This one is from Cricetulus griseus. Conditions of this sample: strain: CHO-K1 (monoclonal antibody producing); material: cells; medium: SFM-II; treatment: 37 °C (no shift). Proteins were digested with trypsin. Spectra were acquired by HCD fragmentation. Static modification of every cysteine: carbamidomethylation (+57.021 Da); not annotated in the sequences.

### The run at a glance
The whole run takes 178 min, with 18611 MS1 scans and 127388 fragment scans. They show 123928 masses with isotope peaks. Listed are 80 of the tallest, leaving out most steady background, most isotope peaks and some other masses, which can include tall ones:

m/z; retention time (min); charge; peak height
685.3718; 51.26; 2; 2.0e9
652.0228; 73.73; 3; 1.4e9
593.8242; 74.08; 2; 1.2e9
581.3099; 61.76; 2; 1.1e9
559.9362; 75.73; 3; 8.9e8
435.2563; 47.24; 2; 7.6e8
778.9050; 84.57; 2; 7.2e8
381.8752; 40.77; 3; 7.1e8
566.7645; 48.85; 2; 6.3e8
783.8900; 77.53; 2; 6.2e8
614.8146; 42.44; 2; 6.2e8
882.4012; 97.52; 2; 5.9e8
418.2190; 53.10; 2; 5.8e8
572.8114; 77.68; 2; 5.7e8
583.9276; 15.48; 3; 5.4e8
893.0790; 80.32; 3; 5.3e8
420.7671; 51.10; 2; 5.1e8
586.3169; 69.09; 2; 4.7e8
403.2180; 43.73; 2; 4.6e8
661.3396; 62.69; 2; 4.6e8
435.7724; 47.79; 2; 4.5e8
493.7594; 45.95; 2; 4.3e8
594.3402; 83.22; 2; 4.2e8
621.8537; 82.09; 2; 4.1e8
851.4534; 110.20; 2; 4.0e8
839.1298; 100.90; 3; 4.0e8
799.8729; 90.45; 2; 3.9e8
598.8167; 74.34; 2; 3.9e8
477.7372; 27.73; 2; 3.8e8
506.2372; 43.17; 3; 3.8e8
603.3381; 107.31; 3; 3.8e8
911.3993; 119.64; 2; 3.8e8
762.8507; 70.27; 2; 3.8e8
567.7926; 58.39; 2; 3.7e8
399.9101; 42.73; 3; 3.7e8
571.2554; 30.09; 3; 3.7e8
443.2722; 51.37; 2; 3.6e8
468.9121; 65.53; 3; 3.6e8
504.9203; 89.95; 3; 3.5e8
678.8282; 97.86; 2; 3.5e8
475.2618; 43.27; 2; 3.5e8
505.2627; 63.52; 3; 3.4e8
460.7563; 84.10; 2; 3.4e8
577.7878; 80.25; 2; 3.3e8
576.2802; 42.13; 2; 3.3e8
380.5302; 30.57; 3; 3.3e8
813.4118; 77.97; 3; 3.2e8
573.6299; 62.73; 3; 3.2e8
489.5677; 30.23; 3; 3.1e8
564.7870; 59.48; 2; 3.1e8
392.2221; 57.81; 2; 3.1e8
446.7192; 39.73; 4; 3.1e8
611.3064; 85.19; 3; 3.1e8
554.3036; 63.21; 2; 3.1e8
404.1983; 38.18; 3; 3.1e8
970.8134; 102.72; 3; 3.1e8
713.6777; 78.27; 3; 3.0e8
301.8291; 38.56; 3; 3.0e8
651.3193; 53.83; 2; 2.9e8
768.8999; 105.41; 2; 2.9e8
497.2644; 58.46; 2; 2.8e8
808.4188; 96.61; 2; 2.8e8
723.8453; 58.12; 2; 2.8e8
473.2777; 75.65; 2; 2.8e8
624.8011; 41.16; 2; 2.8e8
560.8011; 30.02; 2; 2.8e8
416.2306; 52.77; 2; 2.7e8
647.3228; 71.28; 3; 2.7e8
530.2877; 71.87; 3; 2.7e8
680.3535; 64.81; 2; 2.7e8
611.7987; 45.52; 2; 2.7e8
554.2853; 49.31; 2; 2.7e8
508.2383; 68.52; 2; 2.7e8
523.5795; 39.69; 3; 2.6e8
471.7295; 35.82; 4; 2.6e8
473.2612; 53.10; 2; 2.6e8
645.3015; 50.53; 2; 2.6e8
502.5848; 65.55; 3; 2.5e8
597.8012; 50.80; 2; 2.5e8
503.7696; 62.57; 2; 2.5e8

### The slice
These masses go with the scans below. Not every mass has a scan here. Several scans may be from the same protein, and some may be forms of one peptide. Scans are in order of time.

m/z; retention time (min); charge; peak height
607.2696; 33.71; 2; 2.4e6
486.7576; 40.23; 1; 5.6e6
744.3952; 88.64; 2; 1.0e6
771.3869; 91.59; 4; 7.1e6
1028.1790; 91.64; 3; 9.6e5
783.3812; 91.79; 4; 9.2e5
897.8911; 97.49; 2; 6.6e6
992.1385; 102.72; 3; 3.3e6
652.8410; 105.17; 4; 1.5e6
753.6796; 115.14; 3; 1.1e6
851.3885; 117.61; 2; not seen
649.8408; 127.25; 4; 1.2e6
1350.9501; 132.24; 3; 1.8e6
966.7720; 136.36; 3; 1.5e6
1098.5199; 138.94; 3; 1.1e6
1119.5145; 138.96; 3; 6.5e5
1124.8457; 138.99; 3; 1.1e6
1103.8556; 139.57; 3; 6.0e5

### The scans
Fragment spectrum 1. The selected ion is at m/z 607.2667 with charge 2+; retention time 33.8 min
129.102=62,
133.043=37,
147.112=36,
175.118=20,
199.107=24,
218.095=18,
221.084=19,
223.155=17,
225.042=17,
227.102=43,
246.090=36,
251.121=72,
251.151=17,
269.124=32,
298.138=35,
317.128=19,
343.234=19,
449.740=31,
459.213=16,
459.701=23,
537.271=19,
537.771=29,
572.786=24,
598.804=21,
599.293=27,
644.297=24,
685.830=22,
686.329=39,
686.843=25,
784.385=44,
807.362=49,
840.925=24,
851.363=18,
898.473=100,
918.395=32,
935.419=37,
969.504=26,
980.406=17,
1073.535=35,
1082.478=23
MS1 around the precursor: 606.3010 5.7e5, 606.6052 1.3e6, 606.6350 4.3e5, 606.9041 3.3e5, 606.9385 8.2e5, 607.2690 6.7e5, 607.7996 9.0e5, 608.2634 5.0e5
Best match: MFQYDSTHGK - firm
From: Glyceraldehyde-3-phosphate dehydrogenase (GAPDH, P17244)
Identified fragments:
mz,ion
147.112,y1
644.297,y6
807.362,y7
935.419,y8
1082.478,y9
129.102,y1-H2O
918.395,y8-NH3
459.213,y8-H2O++
459.701,y8-NH3++
251.121,a2

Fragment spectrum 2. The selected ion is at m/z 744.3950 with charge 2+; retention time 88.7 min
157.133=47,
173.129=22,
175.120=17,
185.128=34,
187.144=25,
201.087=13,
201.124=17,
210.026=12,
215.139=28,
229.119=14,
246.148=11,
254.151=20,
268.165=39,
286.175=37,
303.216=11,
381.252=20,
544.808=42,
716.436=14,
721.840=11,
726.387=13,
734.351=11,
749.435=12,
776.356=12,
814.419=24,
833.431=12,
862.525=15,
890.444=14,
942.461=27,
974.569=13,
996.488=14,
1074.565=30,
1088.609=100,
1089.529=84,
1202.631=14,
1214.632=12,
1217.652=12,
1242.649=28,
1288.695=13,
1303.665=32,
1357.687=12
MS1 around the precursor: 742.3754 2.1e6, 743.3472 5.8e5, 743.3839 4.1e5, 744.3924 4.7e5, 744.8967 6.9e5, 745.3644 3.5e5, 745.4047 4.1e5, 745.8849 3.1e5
Best match: AITIFQERDPANI - firm
From: Glyceraldehyde-3-phosphate dehydrogenase (GAPDH, P17244)
Identified fragments:
mz,ion
246.148,y2
814.419,y7
942.461,y8
1089.529,y9
1202.631,y10
1303.665,y11
185.128,b2
286.175,b3
1074.565,b9
1242.649,b11
229.119,y2-NH3
268.165,b3-H2O
381.252,b4-H2O
157.133,a2
187.144,int IT-CO
215.139,int IT

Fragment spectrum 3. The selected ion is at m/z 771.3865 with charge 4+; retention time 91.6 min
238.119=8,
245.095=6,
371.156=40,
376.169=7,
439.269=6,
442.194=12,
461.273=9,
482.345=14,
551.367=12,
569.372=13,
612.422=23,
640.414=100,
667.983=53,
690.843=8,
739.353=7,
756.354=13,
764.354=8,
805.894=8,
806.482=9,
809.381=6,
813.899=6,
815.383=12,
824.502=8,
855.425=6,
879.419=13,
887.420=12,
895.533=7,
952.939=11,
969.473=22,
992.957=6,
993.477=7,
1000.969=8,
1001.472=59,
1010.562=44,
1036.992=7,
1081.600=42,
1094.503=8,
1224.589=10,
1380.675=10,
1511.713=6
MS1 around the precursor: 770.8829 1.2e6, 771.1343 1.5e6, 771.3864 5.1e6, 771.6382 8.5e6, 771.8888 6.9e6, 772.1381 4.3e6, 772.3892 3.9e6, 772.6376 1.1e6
Best match: RVIISAPSADAPM[Oxidation]FVMGVNQDKYDNSLK - good
From: Glyceraldehyde-3-phosphate dehydrogenase (GAPDH, P17244)
Identified fragments:
mz,ion
461.273,y4
739.353,y6
1224.589,y10
1380.675,y12
690.843,y12++
1511.713,y13
756.354,y13++
805.894,y14++
879.419,y15++
952.939,y16++
1001.472,y17++
667.983,y17+++
1036.992,y18++
1094.503,y19++
482.345,b4
569.372,b5
640.414,b6
824.502,b8
895.533,b9
1010.562,b10
1081.600,b11
969.473,y17-CH4SO++
992.957,y17-NH3++
551.367,b5-H2O
806.482,b8-H2O
439.269,b9-H2O++
612.422,a6
245.095,int PM[Oxidation]
371.156,int PSAD
442.194,int PSADA

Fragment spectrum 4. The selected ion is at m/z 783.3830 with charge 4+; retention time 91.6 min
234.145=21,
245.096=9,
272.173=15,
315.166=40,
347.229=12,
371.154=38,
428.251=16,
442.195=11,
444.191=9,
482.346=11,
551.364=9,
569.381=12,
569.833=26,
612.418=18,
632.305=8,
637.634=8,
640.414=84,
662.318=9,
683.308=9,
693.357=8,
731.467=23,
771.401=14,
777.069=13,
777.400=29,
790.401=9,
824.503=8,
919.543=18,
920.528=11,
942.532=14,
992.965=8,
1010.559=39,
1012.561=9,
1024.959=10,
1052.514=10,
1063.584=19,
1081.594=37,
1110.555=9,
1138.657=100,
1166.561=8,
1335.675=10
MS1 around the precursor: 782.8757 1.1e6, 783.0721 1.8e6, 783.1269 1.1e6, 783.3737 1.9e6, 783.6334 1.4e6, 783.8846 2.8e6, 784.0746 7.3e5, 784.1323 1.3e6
Best match: RVIISAPSADAPMFVM[Oxidation]GM[Oxidation]NQDKYDNSLK - speculative; else RVIISAPSADAPM[Oxidation]FVM[Oxidation]GMNQDKYDNSLK - speculative; else RVIISAPSADAPM[Oxidation]FVMGM[Oxidation]NQDKYDNSLK - speculative
The fragments leave the site open.
From: a variant or close relative of Glyceraldehyde-3-phosphate dehydrogenase (GAPDH, P17244)
Identified fragments, assuming the first:
mz,ion
347.229,y3
1110.555,y9
482.346,b4
569.381,b5
640.414,b6
824.503,b8
1010.559,b10
1081.594,b11
551.364,b5-H2O
1063.584,b11-H2O
612.418,a6
315.166,int NSL
371.154,int PSAD
442.195,int PSADA

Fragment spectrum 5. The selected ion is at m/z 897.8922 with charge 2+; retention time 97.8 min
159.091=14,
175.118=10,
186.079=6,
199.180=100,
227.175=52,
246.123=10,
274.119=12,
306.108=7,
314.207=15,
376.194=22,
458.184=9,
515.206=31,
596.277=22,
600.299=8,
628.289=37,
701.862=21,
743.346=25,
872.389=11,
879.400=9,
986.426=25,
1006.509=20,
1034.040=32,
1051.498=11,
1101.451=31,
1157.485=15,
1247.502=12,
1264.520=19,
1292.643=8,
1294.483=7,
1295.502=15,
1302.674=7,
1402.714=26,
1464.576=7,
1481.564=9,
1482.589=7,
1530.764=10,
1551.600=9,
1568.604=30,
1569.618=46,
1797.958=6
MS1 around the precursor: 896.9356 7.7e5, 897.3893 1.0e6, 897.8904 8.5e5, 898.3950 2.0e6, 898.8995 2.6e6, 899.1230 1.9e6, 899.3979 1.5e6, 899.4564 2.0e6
Best match: LISWYDN[Deamidated]EFSYSNR - speculative
From: a variant or close relative of Glyceraldehyde-3-phosphate dehydrogenase (GAPDH, P17244), if the peptide is right
Identified fragments:
mz,ion
175.118,y1
376.194,y3
1295.502,y10
1568.604,y12
227.175,b2
314.207,b3
1464.576,y11-NH3
1551.600,y12-NH3
199.180,a2
159.091,imm. W
1569.618,y12 13C

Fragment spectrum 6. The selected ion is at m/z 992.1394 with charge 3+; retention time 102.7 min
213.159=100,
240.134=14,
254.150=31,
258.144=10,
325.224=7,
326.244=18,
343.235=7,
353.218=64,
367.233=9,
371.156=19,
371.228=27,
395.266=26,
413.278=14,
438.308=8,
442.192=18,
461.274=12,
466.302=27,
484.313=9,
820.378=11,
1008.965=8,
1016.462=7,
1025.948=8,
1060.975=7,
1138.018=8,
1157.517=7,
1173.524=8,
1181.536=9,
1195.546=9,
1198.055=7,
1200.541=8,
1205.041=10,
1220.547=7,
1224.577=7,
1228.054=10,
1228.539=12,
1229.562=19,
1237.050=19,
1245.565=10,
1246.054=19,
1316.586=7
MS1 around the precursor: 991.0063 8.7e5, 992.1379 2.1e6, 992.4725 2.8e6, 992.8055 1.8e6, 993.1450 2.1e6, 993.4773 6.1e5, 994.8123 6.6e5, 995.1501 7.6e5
Best match: VIISAPSADAPMFVM[Oxidation]GM[Oxidation]NQDKYDNSLK - speculative; else VIISAPSADAPM[Oxidation]FVM[Oxidation]GMNQDKYDNSLK - speculative; else VIISAPSADAPM[Oxidation]FVMGM[Oxidation]NQDKYDNSLK - speculative
The fragments leave the site open.
From: a variant or close relative of Glyceraldehyde-3-phosphate dehydrogenase (GAPDH, P17244)
Identified fragments, assuming the first:
mz,ion
461.274,y4
1224.577,y10
1060.975,y18++
1246.054,y22++
213.159,b2
326.244,b3
413.278,b4
484.313,b5
1016.462,y17-H2O++
1237.050,y22-H2O++
1316.586,y24-NH3++
395.266,b4-H2O
466.302,b5-H2O
371.156,int PSAD
442.192,int PSADA

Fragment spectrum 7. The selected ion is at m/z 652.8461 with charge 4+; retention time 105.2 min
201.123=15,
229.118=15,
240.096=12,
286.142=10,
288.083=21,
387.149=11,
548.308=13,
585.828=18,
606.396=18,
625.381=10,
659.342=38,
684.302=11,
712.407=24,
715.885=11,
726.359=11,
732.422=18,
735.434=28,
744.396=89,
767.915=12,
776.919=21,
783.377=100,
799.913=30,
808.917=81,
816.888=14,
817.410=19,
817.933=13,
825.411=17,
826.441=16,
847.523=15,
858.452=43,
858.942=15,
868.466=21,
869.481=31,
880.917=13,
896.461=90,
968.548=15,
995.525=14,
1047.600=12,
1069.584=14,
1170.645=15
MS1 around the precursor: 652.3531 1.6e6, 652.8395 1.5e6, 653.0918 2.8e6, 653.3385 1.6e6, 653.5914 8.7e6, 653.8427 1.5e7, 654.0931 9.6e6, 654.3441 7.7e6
Best match: IIHNNFGIVEGLMTTVHAITATQK - good
From: a variant or close relative of Glyceraldehyde-3-phosphate dehydrogenase (GAPDH, P17244)
Identified fragments:
mz,ion
732.422,y7
869.481,y8
968.548,y9
1170.645,y11
585.828,y11++

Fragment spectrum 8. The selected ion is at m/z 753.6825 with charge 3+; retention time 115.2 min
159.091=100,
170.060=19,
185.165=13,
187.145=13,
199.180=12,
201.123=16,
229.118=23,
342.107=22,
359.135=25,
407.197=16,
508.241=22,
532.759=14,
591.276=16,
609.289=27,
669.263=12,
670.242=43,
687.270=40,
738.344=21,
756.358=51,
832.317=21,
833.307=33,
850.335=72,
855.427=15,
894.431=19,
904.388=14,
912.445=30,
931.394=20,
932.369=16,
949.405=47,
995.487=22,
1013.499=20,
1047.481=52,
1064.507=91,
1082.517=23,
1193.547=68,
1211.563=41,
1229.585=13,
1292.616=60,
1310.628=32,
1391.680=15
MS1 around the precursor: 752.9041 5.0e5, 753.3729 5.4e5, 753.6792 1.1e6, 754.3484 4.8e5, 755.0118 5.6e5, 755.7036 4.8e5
Best match: WGDAGAEYVVESTGVLTTM[Oxidation]EK - good
From: a variant or close relative of Glyceraldehyde-3-phosphate dehydrogenase (GAPDH, P17244)
Identified fragments:
mz,ion
1211.563,y11
1310.628,y12
359.135,b3
687.270,b7
850.335,b8
949.405,b9
532.759,y10-H2O++
1292.616,y12-H2O
669.263,b7-H2O
832.317,b8-H2O
931.394,b9-H2O
159.091,imm. W

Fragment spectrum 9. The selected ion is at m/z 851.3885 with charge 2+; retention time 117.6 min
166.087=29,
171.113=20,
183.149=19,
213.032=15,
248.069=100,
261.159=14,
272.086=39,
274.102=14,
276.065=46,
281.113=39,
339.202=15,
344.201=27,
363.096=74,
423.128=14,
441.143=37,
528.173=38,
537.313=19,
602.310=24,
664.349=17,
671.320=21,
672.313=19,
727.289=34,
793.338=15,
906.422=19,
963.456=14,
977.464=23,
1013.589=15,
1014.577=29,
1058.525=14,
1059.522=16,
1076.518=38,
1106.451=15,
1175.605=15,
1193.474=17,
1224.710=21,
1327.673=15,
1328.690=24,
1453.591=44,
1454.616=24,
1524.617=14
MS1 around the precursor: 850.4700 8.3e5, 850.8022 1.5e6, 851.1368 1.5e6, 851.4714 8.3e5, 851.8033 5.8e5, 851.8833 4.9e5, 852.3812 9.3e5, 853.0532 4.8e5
Best match: GILGYTEDQVVSCNF - fair
From: a variant or close relative of Glyceraldehyde-3-phosphate dehydrogenase (GAPDH, P17244), if the peptide is right
Identified fragments:
mz,ion
166.087,y1
171.113,b2
977.464,b9
1076.518,b10
1175.605,b11
423.128,y3-NH3
1058.525,b10-H2O
1059.522,b10-H2O 13C

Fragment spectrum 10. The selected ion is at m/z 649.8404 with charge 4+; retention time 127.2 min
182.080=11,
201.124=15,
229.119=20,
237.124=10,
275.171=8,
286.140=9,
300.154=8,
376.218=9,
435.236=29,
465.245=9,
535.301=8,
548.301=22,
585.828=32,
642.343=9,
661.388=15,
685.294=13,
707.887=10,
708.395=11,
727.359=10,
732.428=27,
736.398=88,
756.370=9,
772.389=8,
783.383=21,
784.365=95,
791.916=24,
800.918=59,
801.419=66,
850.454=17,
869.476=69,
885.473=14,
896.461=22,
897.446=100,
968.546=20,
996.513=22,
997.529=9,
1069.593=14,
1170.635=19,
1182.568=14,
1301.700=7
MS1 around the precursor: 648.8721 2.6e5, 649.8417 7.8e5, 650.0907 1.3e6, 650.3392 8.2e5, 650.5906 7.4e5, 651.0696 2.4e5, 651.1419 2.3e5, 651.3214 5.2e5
Best match: VIHDNFGIVEGLMTTVHAITATQK with an M+1 precursor - fair; else VIHDNFGNVEGLMTTVHAITATQK - speculative
The fragments do not clearly separate these candidates.
From: Glyceraldehyde-3-phosphate dehydrogenase (GAPDH, P17244), if the peptide is right
Identified fragments, assuming the first:
mz,ion
275.171,y2
376.218,y3
548.301,y5
661.388,y6
732.428,y7
869.476,y8
968.546,y9
1069.593,y10
535.301,y10++
1170.635,y11
585.828,y11++
1301.700,y12
707.887,y13++
736.398,y14++
800.918,y15++
850.454,y16++
465.245,b4
783.383,b7
896.461,b8
642.343,y12-H2O++
791.916,y15-H2O++
201.124,int TV
229.119,int VE
286.140,int VEG
300.154,int EGL
801.419,y15++ 13C

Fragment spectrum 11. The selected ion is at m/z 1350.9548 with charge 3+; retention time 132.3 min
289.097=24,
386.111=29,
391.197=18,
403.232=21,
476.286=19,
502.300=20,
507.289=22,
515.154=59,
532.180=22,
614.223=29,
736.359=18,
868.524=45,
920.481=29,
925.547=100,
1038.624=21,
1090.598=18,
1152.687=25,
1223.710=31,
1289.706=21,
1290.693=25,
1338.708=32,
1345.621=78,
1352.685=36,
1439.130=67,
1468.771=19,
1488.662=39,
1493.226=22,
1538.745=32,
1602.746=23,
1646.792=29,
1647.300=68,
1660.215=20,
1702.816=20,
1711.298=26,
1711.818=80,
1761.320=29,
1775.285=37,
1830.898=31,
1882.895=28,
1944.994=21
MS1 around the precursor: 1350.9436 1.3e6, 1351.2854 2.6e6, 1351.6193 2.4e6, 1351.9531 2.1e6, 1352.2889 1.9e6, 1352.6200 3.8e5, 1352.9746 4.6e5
Best match: QCNEVESGYYFTTLDHYIYEAEDANLGPGVIVVER - good
From: Laminin subunit beta-1 (H671_5g13632, A0A061I094)
Identified fragments:
mz,ion
403.232,y3
502.300,y4
868.524,y8
925.547,y9
1038.624,y10
1152.687,y11
1223.710,y12
1830.898,y17
289.097,b2
532.180,b4
1775.285,b31++
386.111,b3-NH3
515.154,b4-NH3
614.223,b5-NH3
1660.215,b29-H2O++

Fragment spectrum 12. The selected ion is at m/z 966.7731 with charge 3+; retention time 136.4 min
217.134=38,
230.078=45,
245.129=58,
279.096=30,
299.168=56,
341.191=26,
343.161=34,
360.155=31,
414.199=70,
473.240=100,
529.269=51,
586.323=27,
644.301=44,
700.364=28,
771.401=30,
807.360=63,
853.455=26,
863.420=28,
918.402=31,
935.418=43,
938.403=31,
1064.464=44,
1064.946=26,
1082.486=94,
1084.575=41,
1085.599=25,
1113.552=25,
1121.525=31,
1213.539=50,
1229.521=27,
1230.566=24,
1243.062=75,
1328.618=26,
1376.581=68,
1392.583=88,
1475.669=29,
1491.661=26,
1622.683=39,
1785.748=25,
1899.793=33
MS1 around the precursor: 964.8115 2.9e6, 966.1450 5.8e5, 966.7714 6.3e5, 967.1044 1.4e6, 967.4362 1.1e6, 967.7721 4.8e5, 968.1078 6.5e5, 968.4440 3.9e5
Relative to scan 1, the neutral mass is about 1684.78 Da heavier. The peaks in common include scan 1's y6, y7, y8 and y9.
Best match: AINDPFIDLNYMVYM[Oxidation]FQYDSTHGK - good; else AINDPFIDLNYM[Oxidation]VYMFQYDSTHGK - speculative
The fragments leave the site open.
From: Glyceraldehyde-3-phosphate dehydrogenase (GAPDH, P17244)
Identified fragments, assuming the first:
mz,ion
341.191,y3
529.269,y5
644.301,y6
807.360,y7
935.418,y8
1082.486,y9
1229.521,y10
1392.583,y11
1491.661,y12
1622.683,y13
1785.748,y14
1899.793,y15
1064.464,y17++
1243.062,y20++
299.168,b3
414.199,b4
771.401,b7
1113.552,b10
1376.581,b23++
918.402,y8-NH3
217.134,int PF-CO
230.078,int ND
245.129,int PF
279.096,int YD
343.161,int IND
360.155,int DPF
473.240,int DPFI
586.323,int PFIDL
700.364,int PFIDLN

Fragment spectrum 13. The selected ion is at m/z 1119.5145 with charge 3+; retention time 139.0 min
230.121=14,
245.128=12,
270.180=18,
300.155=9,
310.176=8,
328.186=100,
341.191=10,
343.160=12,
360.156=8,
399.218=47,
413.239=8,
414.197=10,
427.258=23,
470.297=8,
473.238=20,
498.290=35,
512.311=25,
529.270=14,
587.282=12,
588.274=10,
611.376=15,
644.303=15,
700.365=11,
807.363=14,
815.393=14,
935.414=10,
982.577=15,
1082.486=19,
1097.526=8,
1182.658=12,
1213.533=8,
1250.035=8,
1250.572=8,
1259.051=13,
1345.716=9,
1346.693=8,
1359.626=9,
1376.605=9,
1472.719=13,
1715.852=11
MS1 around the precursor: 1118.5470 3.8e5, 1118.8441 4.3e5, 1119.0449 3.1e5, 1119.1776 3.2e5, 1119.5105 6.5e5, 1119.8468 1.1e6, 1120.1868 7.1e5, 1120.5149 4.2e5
Against scan 1, this peptide measures about 2143.00 Da heavier. Recurring here: that scan's y6, y7, y8 and y9.
Best match: VDIVAINDPFIDLNYMFYMFQYDSTHGK - good
From: a variant or close relative of Glyceraldehyde-3-phosphate dehydrogenase (GAPDH, P17244)
Identified fragments:
mz,ion
341.191,y3
529.270,y5
644.303,y6
807.363,y7
935.414,y8
1082.486,y9
1213.533,y10
1376.605,y11
1259.051,y20++
328.186,b3
427.258,b4
498.290,b5
611.376,b6
1250.572,y20-NH3++
310.176,b3-H2O
470.297,a5
245.128,int PF
343.160,int IND
360.156,int DPF
414.197,int AIND
473.238,int DPFI
700.365,int PFIDLN

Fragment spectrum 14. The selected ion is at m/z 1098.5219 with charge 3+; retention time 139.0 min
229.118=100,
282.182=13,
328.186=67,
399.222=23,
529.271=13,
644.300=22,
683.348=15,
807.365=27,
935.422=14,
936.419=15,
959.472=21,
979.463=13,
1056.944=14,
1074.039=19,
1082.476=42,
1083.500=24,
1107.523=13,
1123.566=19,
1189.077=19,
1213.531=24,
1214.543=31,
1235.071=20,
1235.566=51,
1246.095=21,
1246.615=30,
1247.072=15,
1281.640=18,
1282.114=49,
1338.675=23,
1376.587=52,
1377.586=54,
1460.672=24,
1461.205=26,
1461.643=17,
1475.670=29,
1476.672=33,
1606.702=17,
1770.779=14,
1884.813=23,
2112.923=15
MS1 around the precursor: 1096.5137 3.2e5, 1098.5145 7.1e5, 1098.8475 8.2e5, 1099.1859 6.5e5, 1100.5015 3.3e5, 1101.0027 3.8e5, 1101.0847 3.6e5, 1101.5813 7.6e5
Best match: VDIVAINDP[Oxidation]FIDLNYVVYMFQYDSTHGK with an M+1 precursor - good
From: a variant or close relative of Glyceraldehyde-3-phosphate dehydrogenase (GAPDH, P17244)
Identified fragments:
mz,ion
529.271,y5
644.300,y6
807.365,y7
935.422,y8
1213.531,y10
1376.587,y11
1475.670,y12
328.186,b3
399.222,int DIVA
936.419,y8 13C
1214.543,y10 13C
1377.586,y11 13C
1476.672,y12 13C

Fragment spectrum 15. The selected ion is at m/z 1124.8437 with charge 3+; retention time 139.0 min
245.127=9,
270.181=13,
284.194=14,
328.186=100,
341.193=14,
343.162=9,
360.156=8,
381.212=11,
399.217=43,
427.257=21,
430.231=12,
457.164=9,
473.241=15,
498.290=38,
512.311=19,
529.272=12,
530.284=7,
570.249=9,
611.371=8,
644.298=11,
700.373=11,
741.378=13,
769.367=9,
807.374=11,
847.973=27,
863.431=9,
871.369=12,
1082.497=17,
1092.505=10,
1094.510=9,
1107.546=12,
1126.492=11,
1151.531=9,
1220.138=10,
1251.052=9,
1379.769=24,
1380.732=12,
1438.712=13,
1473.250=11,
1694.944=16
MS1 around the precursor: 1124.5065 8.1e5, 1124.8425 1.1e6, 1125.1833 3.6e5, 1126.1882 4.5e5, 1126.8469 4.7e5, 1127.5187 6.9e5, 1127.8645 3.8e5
Against scan 13, this peptide measures about 15.99 Da heavier. The peaks in common include scan 13's b4, b5, b6, y3, y5, y6, y7 and y9.
Best match: VDIVAINDPFIDLNYMFYM[Oxidation]FQYDSTHGK - tentative; else VDIVAINDPFIDLNYM[Oxidation]FYMFQYDSTHGK - tentative
The fragments leave the site open.
From: a variant or close relative of Glyceraldehyde-3-phosphate dehydrogenase (GAPDH, P17244)
Identified fragments, assuming the first:
mz,ion
341.193,y3
529.272,y5
644.298,y6
807.374,y7
1082.497,y9
328.186,b3
427.257,b4
498.290,b5
611.371,b6
284.194,int IVA
343.162,int IND
360.156,int DPF
473.241,int DPFI

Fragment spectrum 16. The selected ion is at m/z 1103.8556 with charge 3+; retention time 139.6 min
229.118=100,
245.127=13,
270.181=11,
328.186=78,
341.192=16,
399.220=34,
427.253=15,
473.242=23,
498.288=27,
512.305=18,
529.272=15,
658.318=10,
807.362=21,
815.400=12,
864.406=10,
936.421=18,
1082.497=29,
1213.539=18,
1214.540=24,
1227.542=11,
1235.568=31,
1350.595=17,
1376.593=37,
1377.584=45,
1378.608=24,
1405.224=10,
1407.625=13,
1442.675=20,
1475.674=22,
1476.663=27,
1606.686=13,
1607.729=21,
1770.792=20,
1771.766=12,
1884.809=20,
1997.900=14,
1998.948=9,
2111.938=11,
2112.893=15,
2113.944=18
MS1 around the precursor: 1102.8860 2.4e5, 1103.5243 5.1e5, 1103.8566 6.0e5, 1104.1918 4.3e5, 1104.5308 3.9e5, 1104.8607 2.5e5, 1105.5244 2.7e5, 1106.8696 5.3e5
Relative to scan 12, the neutral mass is about 411.25 Da heavier. The peaks in common include that scan's y3, y5, y7 and y9.
Best match: VEVVAINDPFIDLN[Deamidated]YMVYMFQYDSTHGK - fair; else VEVVAINDPFIDLNYMVYMFQYDSTHGK with an M+1 precursor - speculative
Deamidation and a 13C precursor both add about 1 Da.
From: Glyceraldehyde-3-phosphate dehydrogenase (GAPDH, P17244)
Identified fragments, assuming the first:
mz,ion
341.192,y3
529.272,y5
807.362,y7
1082.497,y9
1213.539,y10
1376.593,y11
1475.674,y12
1606.686,y13
1884.809,y15
1997.900,y16
2112.893,y17
1235.568,y20++
229.118,b2
328.186,b3
427.253,b4
498.288,b5
245.127,int PF
270.181,int VVA
399.220,int EVVA
473.242,int DPFI
1214.540,y10 13C

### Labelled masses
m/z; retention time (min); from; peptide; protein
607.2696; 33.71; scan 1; MFQYDSTHGK; GAPDH
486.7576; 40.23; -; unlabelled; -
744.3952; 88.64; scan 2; AITIFQERDPANI; GAPDH
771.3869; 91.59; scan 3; RVIISAPSADAPM[Oxidation]FVMGVNQDKYDNSLK; GAPDH
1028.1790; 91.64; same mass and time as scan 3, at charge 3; RVIISAPSADAPM[Oxidation]FVMGVNQDKYDNSLK; GAPDH
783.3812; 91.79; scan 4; RVIISAPSADAPMFVM[Oxidation]GM[Oxidation]NQDKYDNSLK (site uncertain); a variant or close relative of GAPDH
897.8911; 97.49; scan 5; LISWYDN[Deamidated]EFSYSNR (only a guess); a variant or close relative of GAPDH, if the peptide is right
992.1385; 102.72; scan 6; VIISAPSADAPMFVM[Oxidation]GM[Oxidation]NQDKYDNSLK (site uncertain); a variant or close relative of GAPDH
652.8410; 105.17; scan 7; IIHNNFGIVEGLMTTVHAITATQK; a variant or close relative of GAPDH
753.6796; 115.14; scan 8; WGDAGAEYVVESTGVLTTM[Oxidation]EK; a variant or close relative of GAPDH
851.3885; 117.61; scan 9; GILGYTEDQVVSCNF (uncertain); a variant or close relative of GAPDH, if the peptide is right
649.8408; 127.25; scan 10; VIHDNFGIVEGLMTTVHAITATQK with an M+1 precursor (uncertain); GAPDH, if the peptide is right
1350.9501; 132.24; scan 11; QCNEVESGYYFTTLDHYIYEAEDANLGPGVIVVER; Laminin subunit beta-1 (A0A061I094)
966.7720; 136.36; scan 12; AINDPFIDLNYMVYM[Oxidation]FQYDSTHGK (site uncertain); GAPDH
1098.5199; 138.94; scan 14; VDIVAINDP[Oxidation]FIDLNYVVYMFQYDSTHGK with an M+1 precursor; a variant or close relative of GAPDH
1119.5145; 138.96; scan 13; VDIVAINDPFIDLNYMFYMFQYDSTHGK; a variant or close relative of GAPDH
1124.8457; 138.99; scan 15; VDIVAINDPFIDLNYMFYM[Oxidation]FQYDSTHGK (site uncertain); a variant or close relative of GAPDH
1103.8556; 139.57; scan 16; VEVVAINDPFIDLN[Deamidated]YMVYMFQYDSTHGK (uncertain); GAPDH

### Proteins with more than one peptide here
- Scans 1, 2, 3, 4, 6, 7, 8, 12, 13, 14, 15 and 16: 11 peptides of Glyceraldehyde-3-phosphate dehydrogenase (GAPDH, P17244) or of its close relatives. Scans 5, 9 and 10 may belong here too.